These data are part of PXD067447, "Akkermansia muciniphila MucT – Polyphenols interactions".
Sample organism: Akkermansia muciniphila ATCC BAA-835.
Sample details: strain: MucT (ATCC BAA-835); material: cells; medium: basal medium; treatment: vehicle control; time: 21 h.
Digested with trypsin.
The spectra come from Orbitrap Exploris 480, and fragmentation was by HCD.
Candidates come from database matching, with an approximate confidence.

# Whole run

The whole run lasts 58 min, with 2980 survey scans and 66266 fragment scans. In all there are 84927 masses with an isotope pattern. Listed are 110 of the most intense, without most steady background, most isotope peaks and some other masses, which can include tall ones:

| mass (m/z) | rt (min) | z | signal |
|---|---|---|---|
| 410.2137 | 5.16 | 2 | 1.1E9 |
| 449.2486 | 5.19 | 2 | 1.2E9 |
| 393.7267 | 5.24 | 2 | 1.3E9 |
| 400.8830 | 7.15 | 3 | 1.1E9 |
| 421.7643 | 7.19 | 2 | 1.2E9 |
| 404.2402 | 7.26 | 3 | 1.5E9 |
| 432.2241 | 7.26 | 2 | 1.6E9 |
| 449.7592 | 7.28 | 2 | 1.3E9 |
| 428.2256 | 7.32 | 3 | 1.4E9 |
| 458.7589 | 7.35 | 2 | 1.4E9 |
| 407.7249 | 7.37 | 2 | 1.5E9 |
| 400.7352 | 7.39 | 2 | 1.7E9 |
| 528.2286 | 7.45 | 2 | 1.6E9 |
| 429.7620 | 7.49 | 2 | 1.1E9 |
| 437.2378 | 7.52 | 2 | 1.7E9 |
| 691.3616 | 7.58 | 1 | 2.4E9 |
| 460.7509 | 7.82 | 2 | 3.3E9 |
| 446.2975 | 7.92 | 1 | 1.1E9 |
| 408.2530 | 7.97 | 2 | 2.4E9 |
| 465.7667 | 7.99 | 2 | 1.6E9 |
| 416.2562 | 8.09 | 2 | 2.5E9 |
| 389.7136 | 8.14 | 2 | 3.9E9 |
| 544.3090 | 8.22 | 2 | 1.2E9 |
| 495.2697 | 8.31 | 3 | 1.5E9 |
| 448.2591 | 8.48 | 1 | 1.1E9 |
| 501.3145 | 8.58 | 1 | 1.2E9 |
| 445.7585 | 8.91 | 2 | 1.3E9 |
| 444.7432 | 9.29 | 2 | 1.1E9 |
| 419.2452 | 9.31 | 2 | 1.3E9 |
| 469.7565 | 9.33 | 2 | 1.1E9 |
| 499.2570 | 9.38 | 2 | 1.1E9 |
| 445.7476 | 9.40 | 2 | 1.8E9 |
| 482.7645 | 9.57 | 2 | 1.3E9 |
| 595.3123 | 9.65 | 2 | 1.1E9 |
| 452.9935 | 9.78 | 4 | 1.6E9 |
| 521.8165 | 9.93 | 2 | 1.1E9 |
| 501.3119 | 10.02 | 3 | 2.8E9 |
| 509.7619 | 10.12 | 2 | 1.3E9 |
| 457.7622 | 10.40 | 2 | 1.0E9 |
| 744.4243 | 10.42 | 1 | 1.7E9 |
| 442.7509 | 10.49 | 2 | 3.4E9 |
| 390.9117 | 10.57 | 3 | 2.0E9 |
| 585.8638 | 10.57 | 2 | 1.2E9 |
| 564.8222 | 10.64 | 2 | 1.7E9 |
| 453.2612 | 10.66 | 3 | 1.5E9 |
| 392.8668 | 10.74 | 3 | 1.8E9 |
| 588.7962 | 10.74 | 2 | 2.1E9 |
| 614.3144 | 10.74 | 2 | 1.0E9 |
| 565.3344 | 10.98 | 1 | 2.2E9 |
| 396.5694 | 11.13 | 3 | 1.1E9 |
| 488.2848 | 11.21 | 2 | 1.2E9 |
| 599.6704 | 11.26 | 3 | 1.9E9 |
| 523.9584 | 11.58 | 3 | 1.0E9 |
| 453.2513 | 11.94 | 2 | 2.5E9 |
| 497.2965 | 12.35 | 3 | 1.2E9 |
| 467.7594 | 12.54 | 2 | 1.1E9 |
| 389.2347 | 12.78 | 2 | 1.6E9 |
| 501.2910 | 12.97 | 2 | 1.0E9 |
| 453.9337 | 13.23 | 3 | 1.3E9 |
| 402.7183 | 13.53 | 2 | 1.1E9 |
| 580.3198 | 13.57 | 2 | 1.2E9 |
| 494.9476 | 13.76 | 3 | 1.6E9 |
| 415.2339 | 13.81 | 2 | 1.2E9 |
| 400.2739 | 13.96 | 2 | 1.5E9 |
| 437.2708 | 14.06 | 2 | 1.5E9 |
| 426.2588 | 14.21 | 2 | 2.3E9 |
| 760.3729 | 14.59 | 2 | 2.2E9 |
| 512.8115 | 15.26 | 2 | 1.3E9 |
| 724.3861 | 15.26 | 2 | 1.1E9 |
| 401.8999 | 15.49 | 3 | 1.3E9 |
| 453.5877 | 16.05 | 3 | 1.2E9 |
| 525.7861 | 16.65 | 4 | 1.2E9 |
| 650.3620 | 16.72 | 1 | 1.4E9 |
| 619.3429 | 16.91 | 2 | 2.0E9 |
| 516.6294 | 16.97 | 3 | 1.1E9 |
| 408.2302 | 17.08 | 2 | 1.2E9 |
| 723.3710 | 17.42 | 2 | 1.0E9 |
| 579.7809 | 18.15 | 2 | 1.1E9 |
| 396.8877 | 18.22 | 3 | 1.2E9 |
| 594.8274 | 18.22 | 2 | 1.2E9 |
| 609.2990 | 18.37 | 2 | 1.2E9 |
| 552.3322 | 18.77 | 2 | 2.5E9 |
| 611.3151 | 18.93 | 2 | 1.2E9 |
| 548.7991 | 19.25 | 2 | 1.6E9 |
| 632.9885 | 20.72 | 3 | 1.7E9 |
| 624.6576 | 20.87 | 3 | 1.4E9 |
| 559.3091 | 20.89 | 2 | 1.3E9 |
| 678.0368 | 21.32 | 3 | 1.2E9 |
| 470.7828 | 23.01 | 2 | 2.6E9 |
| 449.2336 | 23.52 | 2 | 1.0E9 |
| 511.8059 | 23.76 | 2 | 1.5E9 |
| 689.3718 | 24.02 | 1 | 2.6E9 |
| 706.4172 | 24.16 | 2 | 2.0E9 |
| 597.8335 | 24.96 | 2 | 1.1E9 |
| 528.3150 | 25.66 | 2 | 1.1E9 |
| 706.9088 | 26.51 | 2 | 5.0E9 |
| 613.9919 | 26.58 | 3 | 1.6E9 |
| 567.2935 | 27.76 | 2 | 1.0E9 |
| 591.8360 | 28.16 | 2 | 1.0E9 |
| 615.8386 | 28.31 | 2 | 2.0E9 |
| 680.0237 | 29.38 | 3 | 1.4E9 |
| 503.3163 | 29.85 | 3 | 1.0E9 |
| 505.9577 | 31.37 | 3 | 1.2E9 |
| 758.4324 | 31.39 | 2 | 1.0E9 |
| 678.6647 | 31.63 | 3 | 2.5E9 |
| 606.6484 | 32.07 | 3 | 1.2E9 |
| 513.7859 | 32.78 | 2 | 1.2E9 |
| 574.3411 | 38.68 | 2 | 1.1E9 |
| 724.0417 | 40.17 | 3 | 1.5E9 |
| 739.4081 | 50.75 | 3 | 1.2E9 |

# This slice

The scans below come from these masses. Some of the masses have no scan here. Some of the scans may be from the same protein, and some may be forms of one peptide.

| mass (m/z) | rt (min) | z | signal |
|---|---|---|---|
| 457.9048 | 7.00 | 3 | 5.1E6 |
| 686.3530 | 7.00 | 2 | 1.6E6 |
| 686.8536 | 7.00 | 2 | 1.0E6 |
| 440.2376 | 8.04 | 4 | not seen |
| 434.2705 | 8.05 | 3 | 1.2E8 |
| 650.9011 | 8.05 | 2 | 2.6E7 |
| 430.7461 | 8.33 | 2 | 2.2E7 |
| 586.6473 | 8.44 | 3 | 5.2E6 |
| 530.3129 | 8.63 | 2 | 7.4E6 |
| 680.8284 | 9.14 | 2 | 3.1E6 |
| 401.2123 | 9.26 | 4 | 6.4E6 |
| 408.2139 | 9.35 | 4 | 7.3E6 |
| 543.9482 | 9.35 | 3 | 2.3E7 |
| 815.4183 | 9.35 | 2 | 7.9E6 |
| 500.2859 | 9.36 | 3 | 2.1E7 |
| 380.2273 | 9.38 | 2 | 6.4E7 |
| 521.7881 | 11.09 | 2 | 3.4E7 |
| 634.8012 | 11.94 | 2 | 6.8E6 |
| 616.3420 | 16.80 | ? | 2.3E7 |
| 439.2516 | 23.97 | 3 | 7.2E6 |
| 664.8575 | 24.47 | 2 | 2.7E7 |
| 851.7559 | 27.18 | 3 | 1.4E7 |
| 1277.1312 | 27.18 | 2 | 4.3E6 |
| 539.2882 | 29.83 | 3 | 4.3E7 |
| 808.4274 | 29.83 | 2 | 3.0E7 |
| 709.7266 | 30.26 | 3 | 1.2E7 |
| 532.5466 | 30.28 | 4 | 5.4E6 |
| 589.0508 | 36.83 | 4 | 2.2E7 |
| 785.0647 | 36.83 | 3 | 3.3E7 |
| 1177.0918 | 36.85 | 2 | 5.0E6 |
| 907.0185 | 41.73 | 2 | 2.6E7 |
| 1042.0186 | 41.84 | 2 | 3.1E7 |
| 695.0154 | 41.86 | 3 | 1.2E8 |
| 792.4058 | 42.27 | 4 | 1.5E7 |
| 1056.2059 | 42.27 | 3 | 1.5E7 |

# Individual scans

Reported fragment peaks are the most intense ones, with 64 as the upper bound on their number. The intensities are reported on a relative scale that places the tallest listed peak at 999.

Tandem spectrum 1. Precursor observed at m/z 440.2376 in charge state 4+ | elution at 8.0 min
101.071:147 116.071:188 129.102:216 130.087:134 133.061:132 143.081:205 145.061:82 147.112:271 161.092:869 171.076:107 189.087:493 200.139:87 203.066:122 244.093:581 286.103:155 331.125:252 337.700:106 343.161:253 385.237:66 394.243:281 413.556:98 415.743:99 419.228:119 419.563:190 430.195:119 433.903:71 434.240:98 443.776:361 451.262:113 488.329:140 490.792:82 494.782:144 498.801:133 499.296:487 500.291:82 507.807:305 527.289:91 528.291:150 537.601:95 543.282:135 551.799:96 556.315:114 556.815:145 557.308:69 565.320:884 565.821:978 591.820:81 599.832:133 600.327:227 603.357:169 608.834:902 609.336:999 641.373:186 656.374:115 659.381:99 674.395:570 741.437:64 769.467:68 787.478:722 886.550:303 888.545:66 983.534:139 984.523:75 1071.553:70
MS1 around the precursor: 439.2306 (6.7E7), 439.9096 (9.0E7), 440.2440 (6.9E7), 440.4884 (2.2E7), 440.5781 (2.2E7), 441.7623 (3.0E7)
Likeliest peptide: IREQENSALEERRK (probable, 90%)
Protein: Carboxyl-terminal protease (Amuc_1631, B2UM07)
Fragment matches:
| m/z | ion |
|---|---|
| 101.071 | imm(Q) |
| 129.102 | y1-H2O |
| 130.087 | y1-NH3 |
| 147.112 | y1 |
| 415.743 | y6++ |
| 451.262 | y7++ |
| 494.782 | y8++ |
| 499.296 | a4 |
| 527.289 | b4 |
| 543.282 | y9-NH3++ |
| 551.799 | y9++ |
Further peaks fit a co-eluting peptide: TSDQVLADRGKK (3+, m/z 439.91): b2 189.087, y4 488.329, y5 603.357, y6 674.395, y7 787.478

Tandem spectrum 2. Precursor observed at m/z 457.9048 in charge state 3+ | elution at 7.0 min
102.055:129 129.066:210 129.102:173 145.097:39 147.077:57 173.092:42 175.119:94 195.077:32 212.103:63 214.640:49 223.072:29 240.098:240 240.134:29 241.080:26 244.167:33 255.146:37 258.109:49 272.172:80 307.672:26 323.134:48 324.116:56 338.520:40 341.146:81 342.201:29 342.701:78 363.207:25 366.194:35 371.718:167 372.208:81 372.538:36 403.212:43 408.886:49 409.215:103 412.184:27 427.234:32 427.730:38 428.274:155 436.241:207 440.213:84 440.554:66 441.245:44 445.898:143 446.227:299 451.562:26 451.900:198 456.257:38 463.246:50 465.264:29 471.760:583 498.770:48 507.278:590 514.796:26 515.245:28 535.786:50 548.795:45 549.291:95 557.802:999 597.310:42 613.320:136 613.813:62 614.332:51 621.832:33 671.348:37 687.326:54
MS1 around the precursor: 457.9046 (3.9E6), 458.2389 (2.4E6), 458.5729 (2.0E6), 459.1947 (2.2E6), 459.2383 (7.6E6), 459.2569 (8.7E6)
Likeliest peptide: EQTAAEKADRPR (confident, 99%)
Protein: Uncharacterized protein (Amuc_1969, B2UNR6)
Fragment matches:
| m/z | ion |
|---|---|
| 102.055 | a1 |
| 145.097 | int TA-CO |
| 173.092 | int TA |
| 175.119 | y1 |
| 214.640 | y3++ |
| 240.098 | b2-H2O |
| 241.080 | b2-NH3 |
| 255.146 | y2-NH3 |
| 258.109 | b2 |
| 272.172 | y2 |
| 307.672 | y5++ |
| 338.520 | y9+++ |
| 341.146 | b3-H2O |
| 363.207 | y6-NH3++ |
| 371.718 | y6++ |
| 412.184 | b4-H2O |
| 427.234 | y7-H2O++ |
| 427.730 | y7-NH3++ |
| 428.274 | y3 |
| 436.241 | y7++ |
| 451.900 | prec-H2O+++ |
| 463.246 | y8-NH3++ |
| 471.760 | y8++ |
| 498.770 | y9-NH3++ |
| 507.278 | y9++ |
| 548.795 | y10-H2O++ |
| 549.291 | y10-NH3++ |
| 557.802 | y10++ |
| 597.310 | y5-NH3 |
| 613.320 | y11-NH3++ |
| 614.332 | y5 |
| 621.832 | y11++ |

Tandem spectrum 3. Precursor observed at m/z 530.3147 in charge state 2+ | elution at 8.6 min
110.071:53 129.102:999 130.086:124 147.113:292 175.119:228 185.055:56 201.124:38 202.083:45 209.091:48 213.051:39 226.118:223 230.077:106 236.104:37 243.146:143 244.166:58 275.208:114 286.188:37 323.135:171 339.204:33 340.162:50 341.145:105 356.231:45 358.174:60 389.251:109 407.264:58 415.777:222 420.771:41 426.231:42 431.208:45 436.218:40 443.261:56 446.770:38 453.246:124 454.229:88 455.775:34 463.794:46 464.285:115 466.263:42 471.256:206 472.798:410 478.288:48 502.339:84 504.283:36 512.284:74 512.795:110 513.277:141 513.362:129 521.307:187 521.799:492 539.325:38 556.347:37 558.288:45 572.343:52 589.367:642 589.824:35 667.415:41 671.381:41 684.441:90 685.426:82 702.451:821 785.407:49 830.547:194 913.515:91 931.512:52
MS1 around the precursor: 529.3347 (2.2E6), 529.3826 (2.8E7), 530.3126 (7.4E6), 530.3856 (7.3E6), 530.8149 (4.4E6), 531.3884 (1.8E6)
Likeliest peptide: DNKLSLNKK (confident, 99%)
Protein: Carboxyl-terminal protease (Amuc_1631, B2UM07)
Fragment matches:
| m/z | ion |
|---|---|
| 129.102 | y1-H2O |
| 130.086 | y1-NH3 |
| 147.113 | y1 |
| 201.124 | int LS |
| 202.083 | a2 |
| 213.051 | b2-NH3 |
| 230.077 | b2 |
| 243.146 | int NK |
| 275.208 | y2 |
| 340.162 | b3-H2O |
| 341.145 | b3-NH3 |
| 356.231 | int NKL |
| 358.174 | b3 |
| 389.251 | y3 |
| 407.264 | y7-NH3++ |
| 415.777 | y7++ |
| 443.261 | a4 |
| 453.246 | b4-H2O |
| 454.229 | b4-NH3 |
| 463.794 | y8-H2O++ |
| 464.285 | y8-NH3++ |
| 471.256 | b4 |
| 472.798 | y8++ |
| 502.339 | y4 |
| 521.307 | prec-H2O++ |
| 521.799 | prec-NH3++ |
| 558.288 | b5 |
| 572.343 | y5-NH3 |
| 589.367 | y5 |
| 684.441 | y6-H2O |
| 685.426 | y6-NH3 |
| 702.451 | y6 |
| 830.547 | y7 |
| 913.515 | b8 |

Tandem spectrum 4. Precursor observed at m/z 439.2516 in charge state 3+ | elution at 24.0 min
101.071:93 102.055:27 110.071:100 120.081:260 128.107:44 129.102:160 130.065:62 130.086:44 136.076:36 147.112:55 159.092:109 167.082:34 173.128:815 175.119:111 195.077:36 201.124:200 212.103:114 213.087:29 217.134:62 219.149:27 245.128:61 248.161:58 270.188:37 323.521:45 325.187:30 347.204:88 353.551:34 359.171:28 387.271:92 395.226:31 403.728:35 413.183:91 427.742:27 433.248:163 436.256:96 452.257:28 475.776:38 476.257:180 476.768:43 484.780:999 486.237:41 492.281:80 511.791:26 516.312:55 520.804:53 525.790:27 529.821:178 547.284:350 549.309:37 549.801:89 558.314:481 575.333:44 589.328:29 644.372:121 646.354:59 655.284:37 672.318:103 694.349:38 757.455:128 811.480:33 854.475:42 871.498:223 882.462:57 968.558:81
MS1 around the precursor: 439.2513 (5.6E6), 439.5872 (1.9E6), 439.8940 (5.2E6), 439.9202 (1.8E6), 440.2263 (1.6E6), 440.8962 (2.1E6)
Likeliest peptide: QEPIRSLPFTK (confident, 99%)
Protein: Uncharacterized protein (Amuc_1969, B2UNR6)
Fragment matches:
| m/z | ion |
|---|---|
| 101.071 | a1 |
| 102.055 | imm(E) |
| 120.081 | imm(F) |
| 129.102 | y1-H2O |
| 130.086 | y1-NH3 |
| 147.112 | y1 |
| 248.161 | y2 |
| 353.551 | y9+++ |
| 395.226 | y3 |
| 403.728 | b7-H2O++ |
| 433.248 | prec-H2O+++ |
| 452.257 | b8-H2O++ |
| 492.281 | y4 |
| 525.790 | b9-H2O++ |
| 529.821 | y9++ |
| 694.349 | b6-NH3 |

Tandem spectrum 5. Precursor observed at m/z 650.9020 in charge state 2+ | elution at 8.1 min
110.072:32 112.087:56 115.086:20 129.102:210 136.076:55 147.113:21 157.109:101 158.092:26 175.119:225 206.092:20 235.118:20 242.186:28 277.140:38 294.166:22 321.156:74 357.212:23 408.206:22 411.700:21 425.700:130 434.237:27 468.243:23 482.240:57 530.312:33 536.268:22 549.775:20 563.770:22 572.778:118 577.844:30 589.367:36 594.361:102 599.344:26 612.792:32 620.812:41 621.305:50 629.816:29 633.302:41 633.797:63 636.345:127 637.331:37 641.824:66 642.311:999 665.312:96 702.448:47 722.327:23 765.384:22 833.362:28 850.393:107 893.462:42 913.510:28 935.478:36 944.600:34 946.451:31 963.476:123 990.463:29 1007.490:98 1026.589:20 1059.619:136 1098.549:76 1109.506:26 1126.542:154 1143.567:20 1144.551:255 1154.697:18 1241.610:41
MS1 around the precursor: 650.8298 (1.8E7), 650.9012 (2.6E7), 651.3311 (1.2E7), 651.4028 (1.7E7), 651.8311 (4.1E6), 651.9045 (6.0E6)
Relative to scan 3, this peptide measures about 241.17 Da heavier. The peaks in common include that scan's y1, y5 and y6. Shifted by that mass: scan 3's b3 to 599.344 (b5 here), b8 to 1154.697 (b10 here).
Likeliest peptide: IKDNKLSLNKK (probable, 90%)
Protein: Carboxyl-terminal protease (Amuc_1631, B2UM07)
Fragment matches:
| m/z | ion |
|---|---|
| 129.102 | y1-H2O |
| 147.113 | y1 |
| 242.186 | b2 |
| 357.212 | b3 |
| 530.312 | y9++ |
| 577.844 | b10++ |
| 589.367 | y5 |
| 594.361 | y10++ |
| 599.344 | b5 |
| 702.448 | y6 |
| 944.600 | y8 |
| 1026.589 | b9 |
| 1059.619 | y9 |
| 1154.697 | b10 |
Further peaks fit a co-eluting peptide: RHNQEGQLYR (2+, m/z 650.83): y1 175.119, b2 294.166, b4 536.268, y5 636.345, b5 665.312, b6 722.327, y6 765.384, b7 850.393, b8 963.476, y8 1007.490, b9 1126.542, y9 1144.551

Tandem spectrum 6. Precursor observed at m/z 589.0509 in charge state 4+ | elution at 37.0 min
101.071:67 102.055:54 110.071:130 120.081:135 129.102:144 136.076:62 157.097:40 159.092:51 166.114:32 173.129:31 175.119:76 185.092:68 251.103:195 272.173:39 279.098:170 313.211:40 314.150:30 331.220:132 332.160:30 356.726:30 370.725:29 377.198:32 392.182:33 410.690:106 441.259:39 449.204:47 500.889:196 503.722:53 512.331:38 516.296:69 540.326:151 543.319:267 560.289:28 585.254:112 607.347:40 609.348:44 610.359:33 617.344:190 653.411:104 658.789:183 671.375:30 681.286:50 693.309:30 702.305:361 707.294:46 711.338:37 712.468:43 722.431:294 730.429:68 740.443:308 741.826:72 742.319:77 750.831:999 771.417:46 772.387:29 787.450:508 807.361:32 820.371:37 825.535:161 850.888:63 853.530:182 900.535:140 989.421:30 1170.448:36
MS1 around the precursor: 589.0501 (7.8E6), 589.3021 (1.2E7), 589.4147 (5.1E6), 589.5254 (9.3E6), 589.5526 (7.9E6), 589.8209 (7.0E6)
Likeliest peptide: NRIGVLSLPSFYADMEGGDRR (confident, 99%)
Protein: Carboxyl-terminal protease (Amuc_1631, B2UM07)
Fragment matches:
| m/z | ion |
|---|---|
| 102.055 | imm(E) |
| 120.081 | imm(F) |
| 129.102 | int GV-CO |
| 136.076 | imm(Y) |
| 157.097 | int GV |
| 166.114 | y2++ |
| 175.119 | y1 |
| 185.092 | int PS |
| 313.211 | y2-H2O |
| 314.150 | int PSF-H2O |
| 331.220 | y2 |
| 332.160 | int PSF |
| 370.725 | b7++ |
| 410.690 | y7++ |
| 441.259 | b4 |
| 500.889 | y13+++ |
| 503.722 | y9++ |
| 512.331 | a5 |
| 540.326 | b5 |
| 560.289 | y5 |
| 585.254 | y10++ |
| 653.411 | b6 |
| 658.789 | y11++ |
| 681.286 | int PSFYAD |
| 702.305 | y12++ |
| 722.431 | b7-H2O |
| 740.443 | b7 |
| 741.826 | y13-H2O++ |
| 742.319 | y13-NH3++ |
| 750.831 | y13++ |
| 820.371 | y7 |
| 825.535 | a8 |
| 850.888 | y15++ |
| 853.530 | b8 |
| 989.421 | y9-NH3 |
Further peaks fit a co-eluting peptide: DYIGLTMLPR (2+, m/z 589.82): y2 272.173, b2 279.098, b3 392.182, b4 449.204, y4 516.296, y5 617.344, y6 730.429, y7 787.450, y8 900.535

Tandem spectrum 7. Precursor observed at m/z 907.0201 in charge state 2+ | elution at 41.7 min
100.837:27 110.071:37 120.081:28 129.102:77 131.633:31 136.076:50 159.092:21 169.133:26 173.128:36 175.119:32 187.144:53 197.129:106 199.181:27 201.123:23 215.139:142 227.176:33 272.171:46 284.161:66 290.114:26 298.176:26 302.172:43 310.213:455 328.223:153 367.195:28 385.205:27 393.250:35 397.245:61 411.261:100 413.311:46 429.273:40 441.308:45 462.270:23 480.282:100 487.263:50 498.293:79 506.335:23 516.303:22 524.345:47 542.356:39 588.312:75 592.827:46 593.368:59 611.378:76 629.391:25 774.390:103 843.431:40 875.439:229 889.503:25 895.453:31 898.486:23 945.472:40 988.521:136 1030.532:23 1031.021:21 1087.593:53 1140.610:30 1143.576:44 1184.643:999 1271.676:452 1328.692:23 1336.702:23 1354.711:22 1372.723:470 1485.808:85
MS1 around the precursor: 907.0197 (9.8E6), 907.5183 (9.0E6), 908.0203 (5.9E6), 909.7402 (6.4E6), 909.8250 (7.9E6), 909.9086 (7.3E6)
Likeliest peptide: LTLLTSPVITWTGGTPR (confident, 99%)
Protein: Uncharacterized protein (Amuc_1969, B2UNR6)
Fragment matches:
| m/z | ion |
|---|---|
| 159.092 | imm(W) |
| 175.119 | y1 |
| 187.144 | a2 |
| 197.129 | b2-H2O |
| 199.181 | int LL-CO |
| 215.139 | b2 |
| 227.176 | int LL |
| 272.171 | y2 |
| 284.161 | int SPV |
| 302.172 | int LTS |
| 310.213 | b3-H2O |
| 328.223 | b3 |
| 397.245 | int SPVI |
| 411.261 | int PVIT |
| 413.311 | a4 |
| 429.273 | int TLLT |
| 441.308 | b4 |
| 487.263 | y5 |
| 524.345 | b5-H2O |
| 542.356 | b5 |
| 588.312 | y6 |
| 592.827 | y11++ |
| 611.378 | b6-H2O |
| 629.391 | b6 |
| 774.390 | y7 |
| 875.439 | y8 |
| 988.521 | y9 |
| 1087.593 | y10 |
| 1184.643 | y11 |
| 1271.676 | y12 |
| 1354.711 | y13-H2O |
| 1372.723 | y13 |
| 1485.808 | y14 |

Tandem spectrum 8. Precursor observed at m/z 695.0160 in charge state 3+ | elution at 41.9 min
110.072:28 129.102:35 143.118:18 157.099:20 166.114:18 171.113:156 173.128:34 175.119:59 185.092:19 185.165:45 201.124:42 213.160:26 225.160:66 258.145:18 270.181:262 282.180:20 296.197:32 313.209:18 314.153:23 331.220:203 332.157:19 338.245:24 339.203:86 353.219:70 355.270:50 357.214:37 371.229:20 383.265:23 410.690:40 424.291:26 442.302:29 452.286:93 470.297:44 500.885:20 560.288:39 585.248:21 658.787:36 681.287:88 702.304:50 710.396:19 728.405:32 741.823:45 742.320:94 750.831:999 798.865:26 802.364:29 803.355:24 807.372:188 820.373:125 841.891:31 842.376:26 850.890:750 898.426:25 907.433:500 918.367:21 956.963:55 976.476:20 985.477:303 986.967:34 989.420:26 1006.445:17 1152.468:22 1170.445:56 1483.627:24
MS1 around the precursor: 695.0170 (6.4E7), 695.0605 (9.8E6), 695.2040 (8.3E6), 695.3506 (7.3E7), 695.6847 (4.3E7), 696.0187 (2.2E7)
Relative to scan 6, this peptide measures about 270.15 Da lighter. Shared peaks include that scan's y5, y7, y7++, y10++, y11++, y12++, y13++ and y15++. Shifted by that mass: that scan's b4 to 171.113 (b2 here), b5 to 270.181 (b3 here), b6 to 383.265 (b4 here), b7 to 470.297 (b5 here).
Likeliest peptide: IGVLSLPSFYADMEGGDRR (confident, 99%)
Protein: Carboxyl-terminal protease (Amuc_1631, B2UM07)
Fragment matches:
| m/z | ion |
|---|---|
| 143.118 | a2 |
| 166.114 | y2++ |
| 171.113 | b2 |
| 173.128 | int LS-CO |
| 175.119 | y1 |
| 185.092 | int PS |
| 185.165 | int VL-CO |
| 201.124 | int LS |
| 213.160 | int VL |
| 270.181 | b3 |
| 313.209 | y2-H2O |
| 331.220 | y2 |
| 355.270 | a4 |
| 357.214 | int GVLS |
| 383.265 | b4 |
| 410.690 | y7++ |
| 442.302 | a5 |
| 452.286 | b5-H2O |
| 470.297 | b5 |
| 560.288 | y5 |
| 585.248 | y10++ |
| 658.787 | y11++ |
| 681.287 | int PSFYAD |
| 702.304 | y12++ |
| 741.823 | y13-H2O++ |
| 742.320 | y13-NH3++ |
| 750.831 | y13++ |
| 798.865 | y14-NH3++ |
| 802.364 | y7-H2O |
| 807.372 | y14++ |
| 820.373 | y7 |
| 841.891 | y15-H2O++ |
| 842.376 | y15-NH3++ |
| 850.890 | y15++ |
| 898.426 | y16-H2O++ |
| 907.433 | y16++ |
| 918.367 | y8-NH3 |
| 956.963 | y17++ |
| 976.476 | y18-H2O++ |
| 985.477 | y18++ |
| 989.420 | y9-NH3 |
| 1006.445 | y9 |
| 1152.468 | y10-NH3 |
| 1483.627 | y13-NH3 |

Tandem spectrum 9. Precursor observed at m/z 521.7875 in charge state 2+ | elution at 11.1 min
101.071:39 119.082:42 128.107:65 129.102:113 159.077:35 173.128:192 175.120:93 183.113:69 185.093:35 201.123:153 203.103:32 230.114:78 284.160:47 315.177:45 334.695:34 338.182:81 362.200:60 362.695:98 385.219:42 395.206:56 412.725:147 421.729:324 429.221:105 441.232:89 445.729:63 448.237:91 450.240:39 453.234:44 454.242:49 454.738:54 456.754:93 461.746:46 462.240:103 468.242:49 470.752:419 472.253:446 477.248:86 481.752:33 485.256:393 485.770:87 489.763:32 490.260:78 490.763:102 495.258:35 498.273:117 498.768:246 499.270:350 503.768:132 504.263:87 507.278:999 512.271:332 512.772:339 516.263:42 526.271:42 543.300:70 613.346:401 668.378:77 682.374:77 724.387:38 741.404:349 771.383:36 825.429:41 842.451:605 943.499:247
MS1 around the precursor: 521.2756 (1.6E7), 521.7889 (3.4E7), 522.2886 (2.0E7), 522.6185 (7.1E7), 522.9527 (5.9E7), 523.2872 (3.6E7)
Likeliest peptide: VTTQKFYR (confident, 99%)
Protein: Carboxyl-terminal protease (Amuc_1631, B2UM07)
Fragment matches:
| m/z | ion |
|---|---|
| 101.071 | imm(Q) |
| 173.128 | a2 |
| 175.120 | y1 |
| 183.113 | b2-H2O |
| 185.093 | int TT-H2O |
| 201.123 | b2 |
| 203.103 | int TT |
| 230.114 | int TQ |
| 284.160 | b3-H2O |
| 338.182 | y2 |
| 362.695 | y5-NH3++ |
| 412.725 | y6-H2O++ |
| 421.729 | y6++ |
| 472.253 | y7++ |
| 485.256 | y3 |
| 613.346 | y4 |
| 741.404 | y5 |
| 825.429 | y6-NH3 |
| 842.451 | y6 |
| 943.499 | y7 |

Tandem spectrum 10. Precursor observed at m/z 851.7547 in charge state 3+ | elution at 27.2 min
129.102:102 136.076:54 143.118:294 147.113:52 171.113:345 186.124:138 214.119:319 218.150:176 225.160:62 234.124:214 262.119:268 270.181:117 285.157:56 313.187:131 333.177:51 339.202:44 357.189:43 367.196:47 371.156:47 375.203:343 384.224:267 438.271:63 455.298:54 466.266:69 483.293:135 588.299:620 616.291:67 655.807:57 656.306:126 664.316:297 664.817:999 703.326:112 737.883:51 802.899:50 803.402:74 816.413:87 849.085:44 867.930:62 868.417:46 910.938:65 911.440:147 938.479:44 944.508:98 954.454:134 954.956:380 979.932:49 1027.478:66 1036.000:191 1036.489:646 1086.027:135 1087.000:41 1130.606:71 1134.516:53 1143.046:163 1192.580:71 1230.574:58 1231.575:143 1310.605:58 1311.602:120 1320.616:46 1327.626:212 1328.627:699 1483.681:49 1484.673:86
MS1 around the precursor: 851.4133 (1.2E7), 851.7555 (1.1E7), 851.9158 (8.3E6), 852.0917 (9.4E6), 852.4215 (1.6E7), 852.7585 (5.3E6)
Likeliest peptide: AVVNVYSSEMTNQSVKLDPSADAK (confident, 99%)
Protein: Uncharacterized protein (Amuc_1969, B2UNR6)
Fragment matches:
| m/z | ion |
|---|---|
| 129.102 | y1-H2O |
| 136.076 | imm(Y) |
| 143.118 | a2 |
| 147.113 | y1 |
| 171.113 | b2 |
| 218.150 | y2 |
| 270.181 | b3 |
| 313.187 | int VVN |
| 333.177 | y3 |
| 367.196 | b4-NH3 |
| 371.156 | int DPSA |
| 384.224 | b4 |
| 455.298 | a5 |
| 466.266 | b5-NH3 |
| 483.293 | b5 |
| 588.299 | y6 |
| 703.326 | y7 |
| 802.899 | y15++ |
| 803.402 | y15++ iso1 |
| 816.413 | y8 |
| 910.938 | y17++ |
| 944.508 | y9 |
| 954.454 | y18++ |
| 1027.478 | y19-NH3++ |
| 1130.606 | y11 |

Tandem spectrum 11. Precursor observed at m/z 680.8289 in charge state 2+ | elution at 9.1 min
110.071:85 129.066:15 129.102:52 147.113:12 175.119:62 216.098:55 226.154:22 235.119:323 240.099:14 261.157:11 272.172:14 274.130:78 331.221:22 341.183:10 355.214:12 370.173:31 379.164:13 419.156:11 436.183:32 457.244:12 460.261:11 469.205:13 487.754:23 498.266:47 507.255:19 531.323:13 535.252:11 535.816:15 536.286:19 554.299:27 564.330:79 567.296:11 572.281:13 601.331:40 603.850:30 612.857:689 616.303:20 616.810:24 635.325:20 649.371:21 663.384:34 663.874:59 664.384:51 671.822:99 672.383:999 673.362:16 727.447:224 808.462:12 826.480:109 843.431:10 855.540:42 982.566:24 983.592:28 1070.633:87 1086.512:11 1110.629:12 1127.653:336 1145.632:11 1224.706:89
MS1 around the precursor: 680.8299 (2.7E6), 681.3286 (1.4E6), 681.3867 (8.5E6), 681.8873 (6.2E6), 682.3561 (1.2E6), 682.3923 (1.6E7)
Likeliest peptide: EQENSALEERR (probable, 90%)
Protein: Carboxyl-terminal protease (Amuc_1631, B2UM07)
Fragment matches:
| m/z | ion |
|---|---|
| 175.119 | y1 |
| 240.099 | b2-H2O |
| 331.221 | y2 |
| 460.261 | y3 |
| 487.754 | y8++ |
| 572.281 | y4-NH3 |
| 616.303 | y10++ |
| 616.810 | y10++ iso1 |
| 671.822 | prec-H2O++ |
| 843.431 | y7-NH3 |
| 1086.512 | y9-NH3 |
Further peaks fit a co-eluting peptide: HPGSQKPVSGVIR (2+, m/z 681.39): b2 235.119, y5 531.323, b6 635.325, y7 727.447, y8 855.540, y10 1070.633, y11 1127.653, y12 1224.706

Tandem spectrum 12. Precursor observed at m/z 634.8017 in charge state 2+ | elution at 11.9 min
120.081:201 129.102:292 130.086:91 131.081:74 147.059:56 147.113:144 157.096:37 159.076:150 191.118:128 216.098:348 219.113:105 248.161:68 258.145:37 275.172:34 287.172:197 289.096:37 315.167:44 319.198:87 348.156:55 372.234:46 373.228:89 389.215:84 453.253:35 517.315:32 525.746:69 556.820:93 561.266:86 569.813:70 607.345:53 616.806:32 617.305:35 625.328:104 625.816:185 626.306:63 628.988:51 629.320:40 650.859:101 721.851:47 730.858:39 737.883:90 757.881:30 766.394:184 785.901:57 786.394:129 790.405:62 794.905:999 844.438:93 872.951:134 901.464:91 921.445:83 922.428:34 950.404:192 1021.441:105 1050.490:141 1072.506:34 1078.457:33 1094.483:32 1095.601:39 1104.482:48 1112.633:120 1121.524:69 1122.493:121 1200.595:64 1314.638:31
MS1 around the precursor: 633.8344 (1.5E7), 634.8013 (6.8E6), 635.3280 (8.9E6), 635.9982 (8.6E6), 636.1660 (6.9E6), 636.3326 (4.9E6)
Likeliest peptide: FAEMAREDATK (confident, 99%)
Protein: Carboxyl-terminal protease (Amuc_1631, B2UM07)
Fragment matches:
| m/z | ion |
|---|---|
| 120.081 | imm(F) |
| 129.102 | y1-H2O |
| 130.086 | y1-NH3 |
| 147.113 | y1 |
| 191.118 | a2 |
| 219.113 | b2 |
| 248.161 | y2 |
| 319.198 | y3 |
| 348.156 | b3 |
| 525.746 | y9++ |
| 561.266 | y10++ |
| 790.405 | y7 |
| 921.445 | y8 |
| 950.404 | b8 |
| 1021.441 | b9 |
| 1050.490 | y9 |
| 1104.482 | b10-H2O |
| 1121.524 | y10 |
| 1122.493 | b10 |

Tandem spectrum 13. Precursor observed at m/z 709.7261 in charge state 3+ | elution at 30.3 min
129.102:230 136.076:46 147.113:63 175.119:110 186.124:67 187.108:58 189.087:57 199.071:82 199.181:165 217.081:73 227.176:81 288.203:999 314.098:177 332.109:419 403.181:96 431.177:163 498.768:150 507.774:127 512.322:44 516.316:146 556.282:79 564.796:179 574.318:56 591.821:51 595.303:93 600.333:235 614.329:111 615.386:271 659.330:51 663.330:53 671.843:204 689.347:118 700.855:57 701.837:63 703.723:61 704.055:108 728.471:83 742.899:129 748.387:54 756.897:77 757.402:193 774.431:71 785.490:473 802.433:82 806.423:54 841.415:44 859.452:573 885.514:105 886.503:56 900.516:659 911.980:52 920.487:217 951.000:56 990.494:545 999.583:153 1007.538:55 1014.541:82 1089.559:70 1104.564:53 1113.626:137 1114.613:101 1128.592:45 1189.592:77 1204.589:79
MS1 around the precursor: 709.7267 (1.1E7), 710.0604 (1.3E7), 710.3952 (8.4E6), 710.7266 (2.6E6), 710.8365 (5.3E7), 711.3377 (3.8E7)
Likeliest peptide: ILERMNKENVDGLVIDLR (confident, 99%)
Protein: Carboxyl-terminal protease (Amuc_1631, B2UM07)
Fragment matches:
| m/z | ion |
|---|---|
| 175.119 | y1 |
| 199.181 | a2 |
| 227.176 | b2 |
| 288.203 | y2 |
| 498.768 | b8-H2O++ |
| 507.774 | b8++ |
| 512.322 | b4 |
| 516.316 | y4 |
| 556.282 | b9-NH3++ |
| 564.796 | b9++ |
| 614.329 | b10++ |
| 615.386 | y5 |
| 663.330 | b11-NH3++ |
| 671.843 | b11++ |
| 703.723 | prec-H2O+++ |
| 704.055 | prec-NH3+++ |
| 728.471 | y6 |
| 748.387 | b13-NH3++ |
| 756.897 | b13++ |
| 757.402 | b6 |
| 785.490 | y7 |
| 806.423 | b14++ |
| 900.516 | y8 |
| 911.980 | b16-NH3++ |
| 920.487 | b16++ |
| 951.000 | y16++ |
| 999.583 | y9 |
| 1007.538 | y17++ |
| 1014.541 | b8 |
| 1113.626 | y10 |
| 1128.592 | b9 |

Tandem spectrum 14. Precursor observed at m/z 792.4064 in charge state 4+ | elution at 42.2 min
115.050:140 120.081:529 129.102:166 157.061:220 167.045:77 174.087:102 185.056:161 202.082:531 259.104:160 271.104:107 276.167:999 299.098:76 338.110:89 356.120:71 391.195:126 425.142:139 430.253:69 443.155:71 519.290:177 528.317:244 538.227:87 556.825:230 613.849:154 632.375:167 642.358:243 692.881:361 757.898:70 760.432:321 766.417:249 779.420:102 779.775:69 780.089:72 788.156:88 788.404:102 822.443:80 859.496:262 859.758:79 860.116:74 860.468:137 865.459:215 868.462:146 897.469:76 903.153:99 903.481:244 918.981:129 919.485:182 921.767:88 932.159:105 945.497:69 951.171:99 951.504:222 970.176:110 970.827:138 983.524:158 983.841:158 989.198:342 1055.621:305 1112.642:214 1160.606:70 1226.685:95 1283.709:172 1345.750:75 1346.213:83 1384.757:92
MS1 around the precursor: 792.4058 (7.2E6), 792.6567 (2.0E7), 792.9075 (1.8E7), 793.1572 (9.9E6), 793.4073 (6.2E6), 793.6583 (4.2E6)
Likeliest peptide: SNGGGSLEEVRLMTGFFTGNGPVVQIKDTR (confident, 99%)
Protein: Carboxyl-terminal protease (Amuc_1631, B2UM07)
Fragment matches:
| m/z | ion |
|---|---|
| 115.050 | int GG |
| 120.081 | imm(F) |
| 174.087 | a2 |
| 185.056 | b2-NH3 |
| 202.082 | b2 |
| 259.104 | b3 |
| 276.167 | y2 |
| 299.098 | b4-NH3 |
| 356.120 | b5-NH3 |
| 391.195 | y3 |
| 430.253 | y7++ |
| 443.155 | b6-NH3 |
| 519.290 | y4 |
| 528.317 | y9++ |
| 556.825 | y10++ |
| 613.849 | y11++ |
| 632.375 | y5 |
| 642.358 | y12++ |
| 692.881 | y13++ |
| 757.898 | y14-NH3++ |
| 760.432 | y6 |
| 766.417 | y14++ |
| 779.420 | y21+++ |
| 788.156 | prec-NH3++++ |
| 788.404 | prec-NH3++++ iso1 |
| 822.443 | y22+++ |
| 859.496 | y7 |
| 865.459 | y23+++ |
| 868.462 | y16++ |
| 903.153 | y24+++ |
| 903.481 | y24+++ iso1 |
| 918.981 | y17++ |
| 919.485 | y17++ iso1 |
| 932.159 | y25+++ |
| 951.171 | y26+++ |
| 951.504 | y26+++ iso1 |
| 970.176 | y27+++ |
| 1055.621 | y9 |
| 1112.642 | y10 |
| 1226.685 | y11 |
| 1283.709 | y12 |
| 1384.757 | y13 |

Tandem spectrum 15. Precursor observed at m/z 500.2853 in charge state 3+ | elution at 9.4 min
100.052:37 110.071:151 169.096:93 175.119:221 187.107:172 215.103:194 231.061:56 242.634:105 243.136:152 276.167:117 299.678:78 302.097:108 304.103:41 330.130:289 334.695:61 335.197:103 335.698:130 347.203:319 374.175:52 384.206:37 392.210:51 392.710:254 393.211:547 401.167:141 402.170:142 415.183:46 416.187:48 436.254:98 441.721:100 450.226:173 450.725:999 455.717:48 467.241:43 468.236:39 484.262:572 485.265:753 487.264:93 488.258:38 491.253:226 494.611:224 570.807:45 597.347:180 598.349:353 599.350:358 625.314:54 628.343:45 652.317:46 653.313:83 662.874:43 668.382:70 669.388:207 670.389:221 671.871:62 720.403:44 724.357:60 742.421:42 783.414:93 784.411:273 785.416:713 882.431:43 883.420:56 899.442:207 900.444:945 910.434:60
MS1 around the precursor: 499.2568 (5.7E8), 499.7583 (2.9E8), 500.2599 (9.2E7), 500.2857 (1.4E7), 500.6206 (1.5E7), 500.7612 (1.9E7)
Likeliest peptide: RVEKDRDLQIAR (likely, 80%)
Protein: Carboxyl-terminal protease (Amuc_1631, B2UM07), if the peptide is right
Fragment matches:
| m/z | ion |
|---|---|
| 175.119 | y1 |
| 384.206 | b6-NH3++ |
| 436.254 | y7++ |
| 441.721 | b7-NH3++ |
| 485.265 | y8-NH3++ |
| 494.611 | prec-NH3+++ |
| 570.807 | b9++ |
| 628.343 | b5 |
| 662.874 | b11++ |
| 671.871 | y11++ |
| 882.431 | b7-NH3 |
Further peaks fit a co-eluting peptide: VDDALHATR (2+, m/z 499.26): b2 215.103, y2 276.167, b3 330.130, y3 347.203, b4 401.167, y4 484.262, y5 597.347, y6 668.382, y7 783.414

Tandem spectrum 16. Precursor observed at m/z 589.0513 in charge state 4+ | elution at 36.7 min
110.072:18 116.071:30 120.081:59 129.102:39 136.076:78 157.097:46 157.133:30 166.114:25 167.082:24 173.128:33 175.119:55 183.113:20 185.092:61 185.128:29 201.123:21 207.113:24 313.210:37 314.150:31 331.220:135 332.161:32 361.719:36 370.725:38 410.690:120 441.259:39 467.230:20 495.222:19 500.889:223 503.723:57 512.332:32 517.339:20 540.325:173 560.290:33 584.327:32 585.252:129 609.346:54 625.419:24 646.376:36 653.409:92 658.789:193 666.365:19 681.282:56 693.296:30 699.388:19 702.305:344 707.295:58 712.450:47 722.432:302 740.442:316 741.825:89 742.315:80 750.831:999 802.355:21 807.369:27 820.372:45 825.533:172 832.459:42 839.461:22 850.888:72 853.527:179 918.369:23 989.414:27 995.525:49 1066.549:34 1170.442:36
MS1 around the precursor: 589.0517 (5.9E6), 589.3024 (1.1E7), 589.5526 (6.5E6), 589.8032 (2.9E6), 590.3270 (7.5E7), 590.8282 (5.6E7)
Same precursor as scan 6 and at about the same time. Shared peaks include scan 6's y7++, y9++, y10++, y11++, y12++, y13++, y13+++ and y15++.
Likeliest peptide: NRIGVLSLPSFYADMEGGDRR (confident, 99%)
Protein: Carboxyl-terminal protease (Amuc_1631, B2UM07)
Fragment matches:
| m/z | ion |
|---|---|
| 120.081 | imm(F) |
| 129.102 | int GV-CO |
| 136.076 | imm(Y) |
| 157.097 | int GV |
| 166.114 | y2++ |
| 167.082 | int PS-H2O |
| 173.128 | int LS-CO |
| 175.119 | y1 |
| 183.113 | int LS-H2O |
| 185.092 | int PS |
| 201.123 | int LS |
| 313.210 | y2-H2O |
| 314.150 | int PSF-H2O |
| 331.220 | y2 |
| 332.161 | int PSF |
| 361.719 | b7-H2O++ |
| 370.725 | b7++ |
| 410.690 | y7++ |
| 441.259 | b4 |
| 495.222 | int PSFY |
| 500.889 | y13+++ |
| 503.723 | y9++ |
| 512.332 | a5 |
| 540.325 | b5 |
| 560.290 | y5 |
| 584.327 | b11-NH3++ |
| 585.252 | y10++ |
| 625.419 | a6 |
| 653.409 | b6 |
| 658.789 | y11++ |
| 693.296 | y12-H2O++ |
| 702.305 | y12++ |
| 712.450 | a7 |
| 722.432 | b7-H2O |
| 740.442 | b7 |
| 741.825 | y13-H2O++ |
| 742.315 | y13-NH3++ |
| 750.831 | y13++ |
| 807.369 | y14++ |
| 820.372 | y7 |
| 825.533 | a8 |
| 850.888 | y15++ |
| 853.527 | b8 |
| 918.369 | y8-NH3 |
| 989.414 | y9-NH3 |

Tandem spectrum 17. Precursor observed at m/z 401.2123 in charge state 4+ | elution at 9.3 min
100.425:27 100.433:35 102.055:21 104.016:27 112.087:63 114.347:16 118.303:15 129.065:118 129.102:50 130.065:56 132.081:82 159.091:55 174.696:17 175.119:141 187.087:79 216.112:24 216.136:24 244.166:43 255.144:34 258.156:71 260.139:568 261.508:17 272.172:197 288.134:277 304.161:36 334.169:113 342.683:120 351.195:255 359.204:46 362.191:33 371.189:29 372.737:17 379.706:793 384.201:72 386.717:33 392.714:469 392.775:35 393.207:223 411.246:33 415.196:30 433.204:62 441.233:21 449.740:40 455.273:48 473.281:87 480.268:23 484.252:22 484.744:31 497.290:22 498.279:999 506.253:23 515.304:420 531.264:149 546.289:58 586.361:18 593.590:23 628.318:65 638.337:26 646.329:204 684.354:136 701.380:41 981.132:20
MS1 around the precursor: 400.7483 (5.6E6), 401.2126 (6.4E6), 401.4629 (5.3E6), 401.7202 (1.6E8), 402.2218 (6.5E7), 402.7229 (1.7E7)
Likeliest peptide: KIREQENSALEER (probable, 90%)
Protein: Carboxyl-terminal protease (Amuc_1631, B2UM07)
Fragment matches:
| m/z | ion |
|---|---|
| 102.055 | imm(E) |
| 112.087 | imm(R-NH3) |
| 175.119 | y1 |
| 304.161 | y2 |
| 384.201 | b6-NH3++ |
| 415.196 | y3-H2O |
| 433.204 | y3 |
| 449.740 | b7++ |
| 484.252 | b8-H2O++ |
| 484.744 | b8-NH3++ |
| 546.289 | y4 |

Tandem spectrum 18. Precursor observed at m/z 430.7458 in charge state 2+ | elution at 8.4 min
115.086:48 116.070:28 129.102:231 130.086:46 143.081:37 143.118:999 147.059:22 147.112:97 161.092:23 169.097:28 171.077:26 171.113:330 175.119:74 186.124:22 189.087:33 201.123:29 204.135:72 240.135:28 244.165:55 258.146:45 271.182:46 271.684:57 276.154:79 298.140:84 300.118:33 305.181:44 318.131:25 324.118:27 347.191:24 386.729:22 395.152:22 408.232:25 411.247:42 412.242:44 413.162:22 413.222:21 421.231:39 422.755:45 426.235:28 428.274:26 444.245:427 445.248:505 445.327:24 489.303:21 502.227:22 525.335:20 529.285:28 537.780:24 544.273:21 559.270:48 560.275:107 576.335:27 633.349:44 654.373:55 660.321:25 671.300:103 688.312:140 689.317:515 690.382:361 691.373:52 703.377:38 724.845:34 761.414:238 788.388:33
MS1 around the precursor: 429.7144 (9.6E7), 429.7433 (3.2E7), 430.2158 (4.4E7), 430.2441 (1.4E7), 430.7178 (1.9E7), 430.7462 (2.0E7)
Likeliest peptide: VAGGSTQLK (confident, 99%)
Protein: Carboxyl-terminal protease (Amuc_1631, B2UM07)
Fragment matches:
| m/z | ion |
|---|---|
| 129.102 | y1-H2O |
| 130.086 | y1-NH3 |
| 143.118 | a2 |
| 147.112 | y1 |
| 171.113 | b2 |
| 489.303 | y4 |
| 576.335 | y5 |
| 633.349 | y6 |
| 690.382 | y7 |
| 761.414 | y8 |
Further peaks fit a co-eluting peptide: AVEDPAEK (2+, m/z 429.71): y2 276.154, y3 347.191, y4 444.245, y5 559.270, y6 688.312

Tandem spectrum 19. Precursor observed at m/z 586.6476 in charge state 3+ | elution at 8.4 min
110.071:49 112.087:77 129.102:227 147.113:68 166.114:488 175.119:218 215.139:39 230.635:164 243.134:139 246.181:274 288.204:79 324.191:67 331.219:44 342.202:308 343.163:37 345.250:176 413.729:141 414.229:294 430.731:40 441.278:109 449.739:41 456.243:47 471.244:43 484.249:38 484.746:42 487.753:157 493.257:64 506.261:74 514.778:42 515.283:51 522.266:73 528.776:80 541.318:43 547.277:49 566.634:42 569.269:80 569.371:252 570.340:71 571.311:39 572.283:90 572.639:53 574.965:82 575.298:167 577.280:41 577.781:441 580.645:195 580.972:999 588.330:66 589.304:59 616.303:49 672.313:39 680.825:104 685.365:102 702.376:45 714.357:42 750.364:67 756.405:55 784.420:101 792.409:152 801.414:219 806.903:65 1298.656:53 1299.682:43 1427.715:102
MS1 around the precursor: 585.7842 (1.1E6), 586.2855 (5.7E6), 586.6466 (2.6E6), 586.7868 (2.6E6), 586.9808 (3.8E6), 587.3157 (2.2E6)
Compared with scan 17, the neutral mass is about 156.10 Da heavier. Shared peaks include that scan's b7++ and y1. Moved by the same mass: scan 17's y3 to 589.304 (y4 here).
Likeliest peptide: KIREQENSALEERR (confident, 99%)
Protein: Carboxyl-terminal protease (Amuc_1631, B2UM07)
Fragment matches:
| m/z | ion |
|---|---|
| 112.087 | imm(R-NH3) |
| 166.114 | y2++ |
| 175.119 | y1 |
| 215.139 | int LE-CO |
| 230.635 | y3++ |
| 243.134 | int LE |
| 331.219 | y2 |
| 430.731 | y7++ |
| 449.739 | b7++ |
| 484.249 | b8-H2O++ |
| 484.746 | b8-NH3++ |
| 487.753 | y8++ |
| 493.257 | b8++ |
| 528.776 | b9++ |
| 572.283 | y4-NH3 |
| 580.645 | prec-H2O+++ |
| 580.972 | prec-NH3+++ |
| 589.304 | y4 |
| 616.303 | y10++ |
| 672.313 | y11-NH3++ |
| 680.825 | y11++ |
| 685.365 | y5-NH3 |
| 714.357 | b12++ |
| 750.364 | y12-NH3++ |
| 756.405 | y6-NH3 |
| 792.409 | b13++ |
| 806.903 | y13-NH3++ |
| 1298.656 | b11 |
| 1427.715 | b12 |

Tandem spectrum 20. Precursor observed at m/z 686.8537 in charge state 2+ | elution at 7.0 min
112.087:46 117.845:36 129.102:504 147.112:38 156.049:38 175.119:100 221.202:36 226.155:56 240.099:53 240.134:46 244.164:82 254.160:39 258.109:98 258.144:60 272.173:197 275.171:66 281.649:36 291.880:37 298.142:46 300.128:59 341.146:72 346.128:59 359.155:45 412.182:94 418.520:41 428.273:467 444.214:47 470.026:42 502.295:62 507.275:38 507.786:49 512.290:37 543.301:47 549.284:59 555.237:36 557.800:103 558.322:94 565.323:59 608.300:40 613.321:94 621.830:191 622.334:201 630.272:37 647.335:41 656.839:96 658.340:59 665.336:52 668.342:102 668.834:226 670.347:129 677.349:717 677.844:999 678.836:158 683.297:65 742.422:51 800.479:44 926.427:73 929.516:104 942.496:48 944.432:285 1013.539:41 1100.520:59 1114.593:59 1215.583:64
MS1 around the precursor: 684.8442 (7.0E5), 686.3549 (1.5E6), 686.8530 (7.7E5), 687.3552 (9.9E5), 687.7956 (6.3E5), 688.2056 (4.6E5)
Likeliest peptide: EQTAAEKADRPR isolated at M+1 (confident, 99%)
Protein: Uncharacterized protein (Amuc_1969, B2UNR6)
Fragment matches:
| m/z | ion |
|---|---|
| 112.087 | imm(R-NH3) |
| 175.119 | y1 |
| 240.099 | b2-H2O |
| 240.134 | int EK-H2O |
| 254.160 | y2-H2O |
| 258.109 | b2 |
| 258.144 | int EK |
| 272.173 | y2 |
| 341.146 | b3-H2O |
| 359.155 | b3 |
| 412.182 | b4-H2O |
| 428.273 | y3 |
| 507.275 | y9++ |
| 543.301 | y4 |
| 549.284 | y10-NH3++ |
| 557.800 | y10++ |
| 613.321 | y11-NH3++ |
| 621.830 | y11++ |
| 622.334 | y11++ iso1 |
| 630.272 | b6 |
| 677.349 | prec-H2O++ |
| 677.844 | prec-NH3++ |
| 742.422 | y6 |
| 926.427 | b9-H2O |
| 942.496 | y8 |
| 944.432 | b9 |
| 1013.539 | y9 |
| 1100.520 | b10 |
| 1114.593 | y10 |

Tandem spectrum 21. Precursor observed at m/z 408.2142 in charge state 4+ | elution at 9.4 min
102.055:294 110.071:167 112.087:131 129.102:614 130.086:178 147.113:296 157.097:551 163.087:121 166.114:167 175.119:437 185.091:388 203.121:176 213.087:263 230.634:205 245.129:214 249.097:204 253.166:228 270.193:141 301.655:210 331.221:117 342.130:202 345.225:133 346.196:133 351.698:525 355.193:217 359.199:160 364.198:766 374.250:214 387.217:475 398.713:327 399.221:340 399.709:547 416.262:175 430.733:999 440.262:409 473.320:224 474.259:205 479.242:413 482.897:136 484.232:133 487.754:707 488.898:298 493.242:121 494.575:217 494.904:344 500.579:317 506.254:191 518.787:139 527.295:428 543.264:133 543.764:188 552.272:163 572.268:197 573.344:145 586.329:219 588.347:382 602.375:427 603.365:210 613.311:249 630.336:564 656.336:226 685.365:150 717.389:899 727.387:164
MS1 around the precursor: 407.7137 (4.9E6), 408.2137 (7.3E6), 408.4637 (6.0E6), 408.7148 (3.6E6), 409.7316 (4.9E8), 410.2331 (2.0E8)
Against scan 19, this peptide measures about 128.09 Da lighter. The peaks in common include that scan's y1, y2, y2++, y3++, y7++ and y8++.
Likeliest peptide: IREQENSALEERR (confident, 99%)
Protein: Carboxyl-terminal protease (Amuc_1631, B2UM07)
Fragment matches:
| m/z | ion |
|---|---|
| 102.055 | imm(E) |
| 112.087 | imm(R-NH3) |
| 166.114 | y2++ |
| 175.119 | y1 |
| 230.634 | y3++ |
| 253.166 | b2-NH3 |
| 270.193 | b2 |
| 331.221 | y2 |
| 351.698 | y5++ |
| 387.217 | y6++ |
| 430.733 | y7++ |
| 479.242 | y8-NH3++ |
| 487.754 | y8++ |
| 506.254 | y12+++ |
| 527.295 | b4 |
| 543.264 | y9-H2O++ |
| 543.764 | y9-NH3++ |
| 552.272 | y9++ |
| 656.336 | b5 |
| 685.365 | y5-NH3 |

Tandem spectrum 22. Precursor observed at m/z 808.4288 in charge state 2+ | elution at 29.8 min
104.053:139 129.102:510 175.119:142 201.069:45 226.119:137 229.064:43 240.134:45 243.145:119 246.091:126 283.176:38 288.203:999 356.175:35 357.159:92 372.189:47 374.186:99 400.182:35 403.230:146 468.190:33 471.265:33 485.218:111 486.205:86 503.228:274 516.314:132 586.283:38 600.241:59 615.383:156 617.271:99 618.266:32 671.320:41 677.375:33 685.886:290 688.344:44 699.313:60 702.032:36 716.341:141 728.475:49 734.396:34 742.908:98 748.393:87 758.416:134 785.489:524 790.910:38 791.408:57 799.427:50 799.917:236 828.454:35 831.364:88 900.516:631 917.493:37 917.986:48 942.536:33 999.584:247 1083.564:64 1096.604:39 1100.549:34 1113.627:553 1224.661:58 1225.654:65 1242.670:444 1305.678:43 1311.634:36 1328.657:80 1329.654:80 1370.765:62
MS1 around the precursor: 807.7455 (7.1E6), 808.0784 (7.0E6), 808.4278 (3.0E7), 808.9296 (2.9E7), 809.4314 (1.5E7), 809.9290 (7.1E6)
Against scan 13, the neutral mass is about 511.31 Da lighter. Shared peaks include scan 13's y1, y2, y4, y5, y7, y8, y9 and y10. Shifted by that mass: scan 13's b6 to 246.091 (b2 here), b8 to 503.228 (b4 here), b9 to 617.271 (b5 here).
Likeliest peptide: MNKENVDGLVIDLR (confident, 99%)
Protein: Carboxyl-terminal protease (Amuc_1631, B2UM07)
Fragment matches:
| m/z | ion |
|---|---|
| 104.053 | imm(M) |
| 175.119 | y1 |
| 229.064 | b2-NH3 |
| 243.145 | int NK |
| 246.091 | b2 |
| 288.203 | y2 |
| 356.175 | b3-H2O |
| 357.159 | b3-NH3 |
| 372.189 | int NKE |
| 374.186 | b3 |
| 403.230 | y3 |
| 485.218 | b4-H2O |
| 486.205 | b4-NH3 |
| 503.228 | b4 |
| 516.314 | y4 |
| 600.241 | b5-NH3 |
| 615.383 | y5 |
| 617.271 | b5 |
| 677.375 | y12-NH3++ |
| 685.886 | y12++ |
| 688.344 | a6 |
| 699.313 | b6-NH3 |
| 716.341 | b6 |
| 734.396 | y13-NH3++ |
| 742.908 | y13++ |
| 785.489 | y7 |
| 799.427 | prec-H2O++ |
| 799.917 | prec-NH3++ |
| 831.364 | b7 |
| 900.516 | y8 |
| 999.584 | y9 |
| 1096.604 | y10-NH3 |
| 1100.549 | b10 |
| 1113.627 | y10 |
| 1224.661 | y11-H2O |
| 1225.654 | y11-NH3 |
| 1242.670 | y11 |
| 1311.634 | b12-NH3 |
| 1328.657 | b12 |
| 1329.654 | b12 iso1 |
| 1370.765 | y12 |

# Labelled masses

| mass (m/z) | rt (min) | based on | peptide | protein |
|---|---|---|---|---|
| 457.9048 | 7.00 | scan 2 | EQTAAEKADRPR | Uncharacterized protein (B2UNR6) |
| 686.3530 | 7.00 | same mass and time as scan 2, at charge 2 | EQTAAEKADRPR | Uncharacterized protein (B2UNR6) |
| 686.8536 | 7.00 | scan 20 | EQTAAEKADRPR isolated at M+1 | Uncharacterized protein (B2UNR6) |
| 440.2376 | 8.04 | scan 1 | IREQENSALEERRK | Carboxyl-terminal protease (B2UM07) |
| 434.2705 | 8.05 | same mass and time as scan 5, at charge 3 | IKDNKLSLNKK | Carboxyl-terminal protease (B2UM07) |
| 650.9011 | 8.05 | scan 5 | IKDNKLSLNKK | Carboxyl-terminal protease (B2UM07) |
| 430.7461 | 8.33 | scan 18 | VAGGSTQLK | Carboxyl-terminal protease (B2UM07) |
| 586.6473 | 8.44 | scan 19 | KIREQENSALEERR | Carboxyl-terminal protease (B2UM07) |
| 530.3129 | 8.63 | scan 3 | DNKLSLNKK | Carboxyl-terminal protease (B2UM07) |
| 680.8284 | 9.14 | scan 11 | EQENSALEERR | Carboxyl-terminal protease (B2UM07) |
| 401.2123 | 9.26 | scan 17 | KIREQENSALEER | Carboxyl-terminal protease (B2UM07) |
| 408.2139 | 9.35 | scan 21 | IREQENSALEERR | Carboxyl-terminal protease (B2UM07) |
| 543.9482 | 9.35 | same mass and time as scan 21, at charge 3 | IREQENSALEERR | Carboxyl-terminal protease (B2UM07) |
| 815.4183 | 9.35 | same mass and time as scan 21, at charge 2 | IREQENSALEERR | Carboxyl-terminal protease (B2UM07) |
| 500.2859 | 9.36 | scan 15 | RVEKDRDLQIAR (uncertain) | Carboxyl-terminal protease (B2UM07), if the peptide is right |
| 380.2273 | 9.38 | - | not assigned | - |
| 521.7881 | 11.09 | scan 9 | VTTQKFYR | Carboxyl-terminal protease (B2UM07) |
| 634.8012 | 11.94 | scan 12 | FAEMAREDATK | Carboxyl-terminal protease (B2UM07) |
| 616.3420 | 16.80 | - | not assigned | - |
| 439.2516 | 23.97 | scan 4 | QEPIRSLPFTK | Uncharacterized protein (B2UNR6) |
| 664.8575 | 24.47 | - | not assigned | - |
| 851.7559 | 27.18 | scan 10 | AVVNVYSSEMTNQSVKLDPSADAK | Uncharacterized protein (B2UNR6) |
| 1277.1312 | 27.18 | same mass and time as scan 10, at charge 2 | AVVNVYSSEMTNQSVKLDPSADAK | Uncharacterized protein (B2UNR6) |
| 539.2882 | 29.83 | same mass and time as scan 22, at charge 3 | MNKENVDGLVIDLR | Carboxyl-terminal protease (B2UM07) |
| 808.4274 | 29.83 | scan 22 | MNKENVDGLVIDLR | Carboxyl-terminal protease (B2UM07) |
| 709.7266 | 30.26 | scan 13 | ILERMNKENVDGLVIDLR | Carboxyl-terminal protease (B2UM07) |
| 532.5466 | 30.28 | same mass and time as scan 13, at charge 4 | ILERMNKENVDGLVIDLR | Carboxyl-terminal protease (B2UM07) |
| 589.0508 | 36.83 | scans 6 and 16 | NRIGVLSLPSFYADMEGGDRR | Carboxyl-terminal protease (B2UM07) |
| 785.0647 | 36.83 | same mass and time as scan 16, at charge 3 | NRIGVLSLPSFYADMEGGDRR | Carboxyl-terminal protease (B2UM07) |
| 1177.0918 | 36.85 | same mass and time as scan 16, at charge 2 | NRIGVLSLPSFYADMEGGDRR | Carboxyl-terminal protease (B2UM07) |
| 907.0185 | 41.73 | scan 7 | LTLLTSPVITWTGGTPR | Uncharacterized protein (B2UNR6) |
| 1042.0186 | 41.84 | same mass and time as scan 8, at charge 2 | IGVLSLPSFYADMEGGDRR | Carboxyl-terminal protease (B2UM07) |
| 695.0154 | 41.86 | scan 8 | IGVLSLPSFYADMEGGDRR | Carboxyl-terminal protease (B2UM07) |
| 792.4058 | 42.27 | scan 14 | SNGGGSLEEVRLMTGFFTGNGPVVQIKDTR | Carboxyl-terminal protease (B2UM07) |
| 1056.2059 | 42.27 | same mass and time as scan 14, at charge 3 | SNGGGSLEEVRLMTGFFTGNGPVVQIKDTR | Carboxyl-terminal protease (B2UM07) |

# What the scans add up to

- Scans 1, 3, 5, 6, 8, 9, 11, 12, 13, 14, 16, 17, 18, 19, 21 and 22: 15 peptides of Carboxyl-terminal protease (Amuc_1631, B2UM07). These scans cover residues 382-402, 410-457, 539-555, 633-657 and 667-677 of its 748 residues. Scan 15 may belong here too.
- Scans 2, 4, 7, 10 and 20: 4 peptides of Uncharacterized protein (Amuc_1969, B2UNR6). These scans cover residues 41-52, 134-144 and 225-265 of its 471 residues.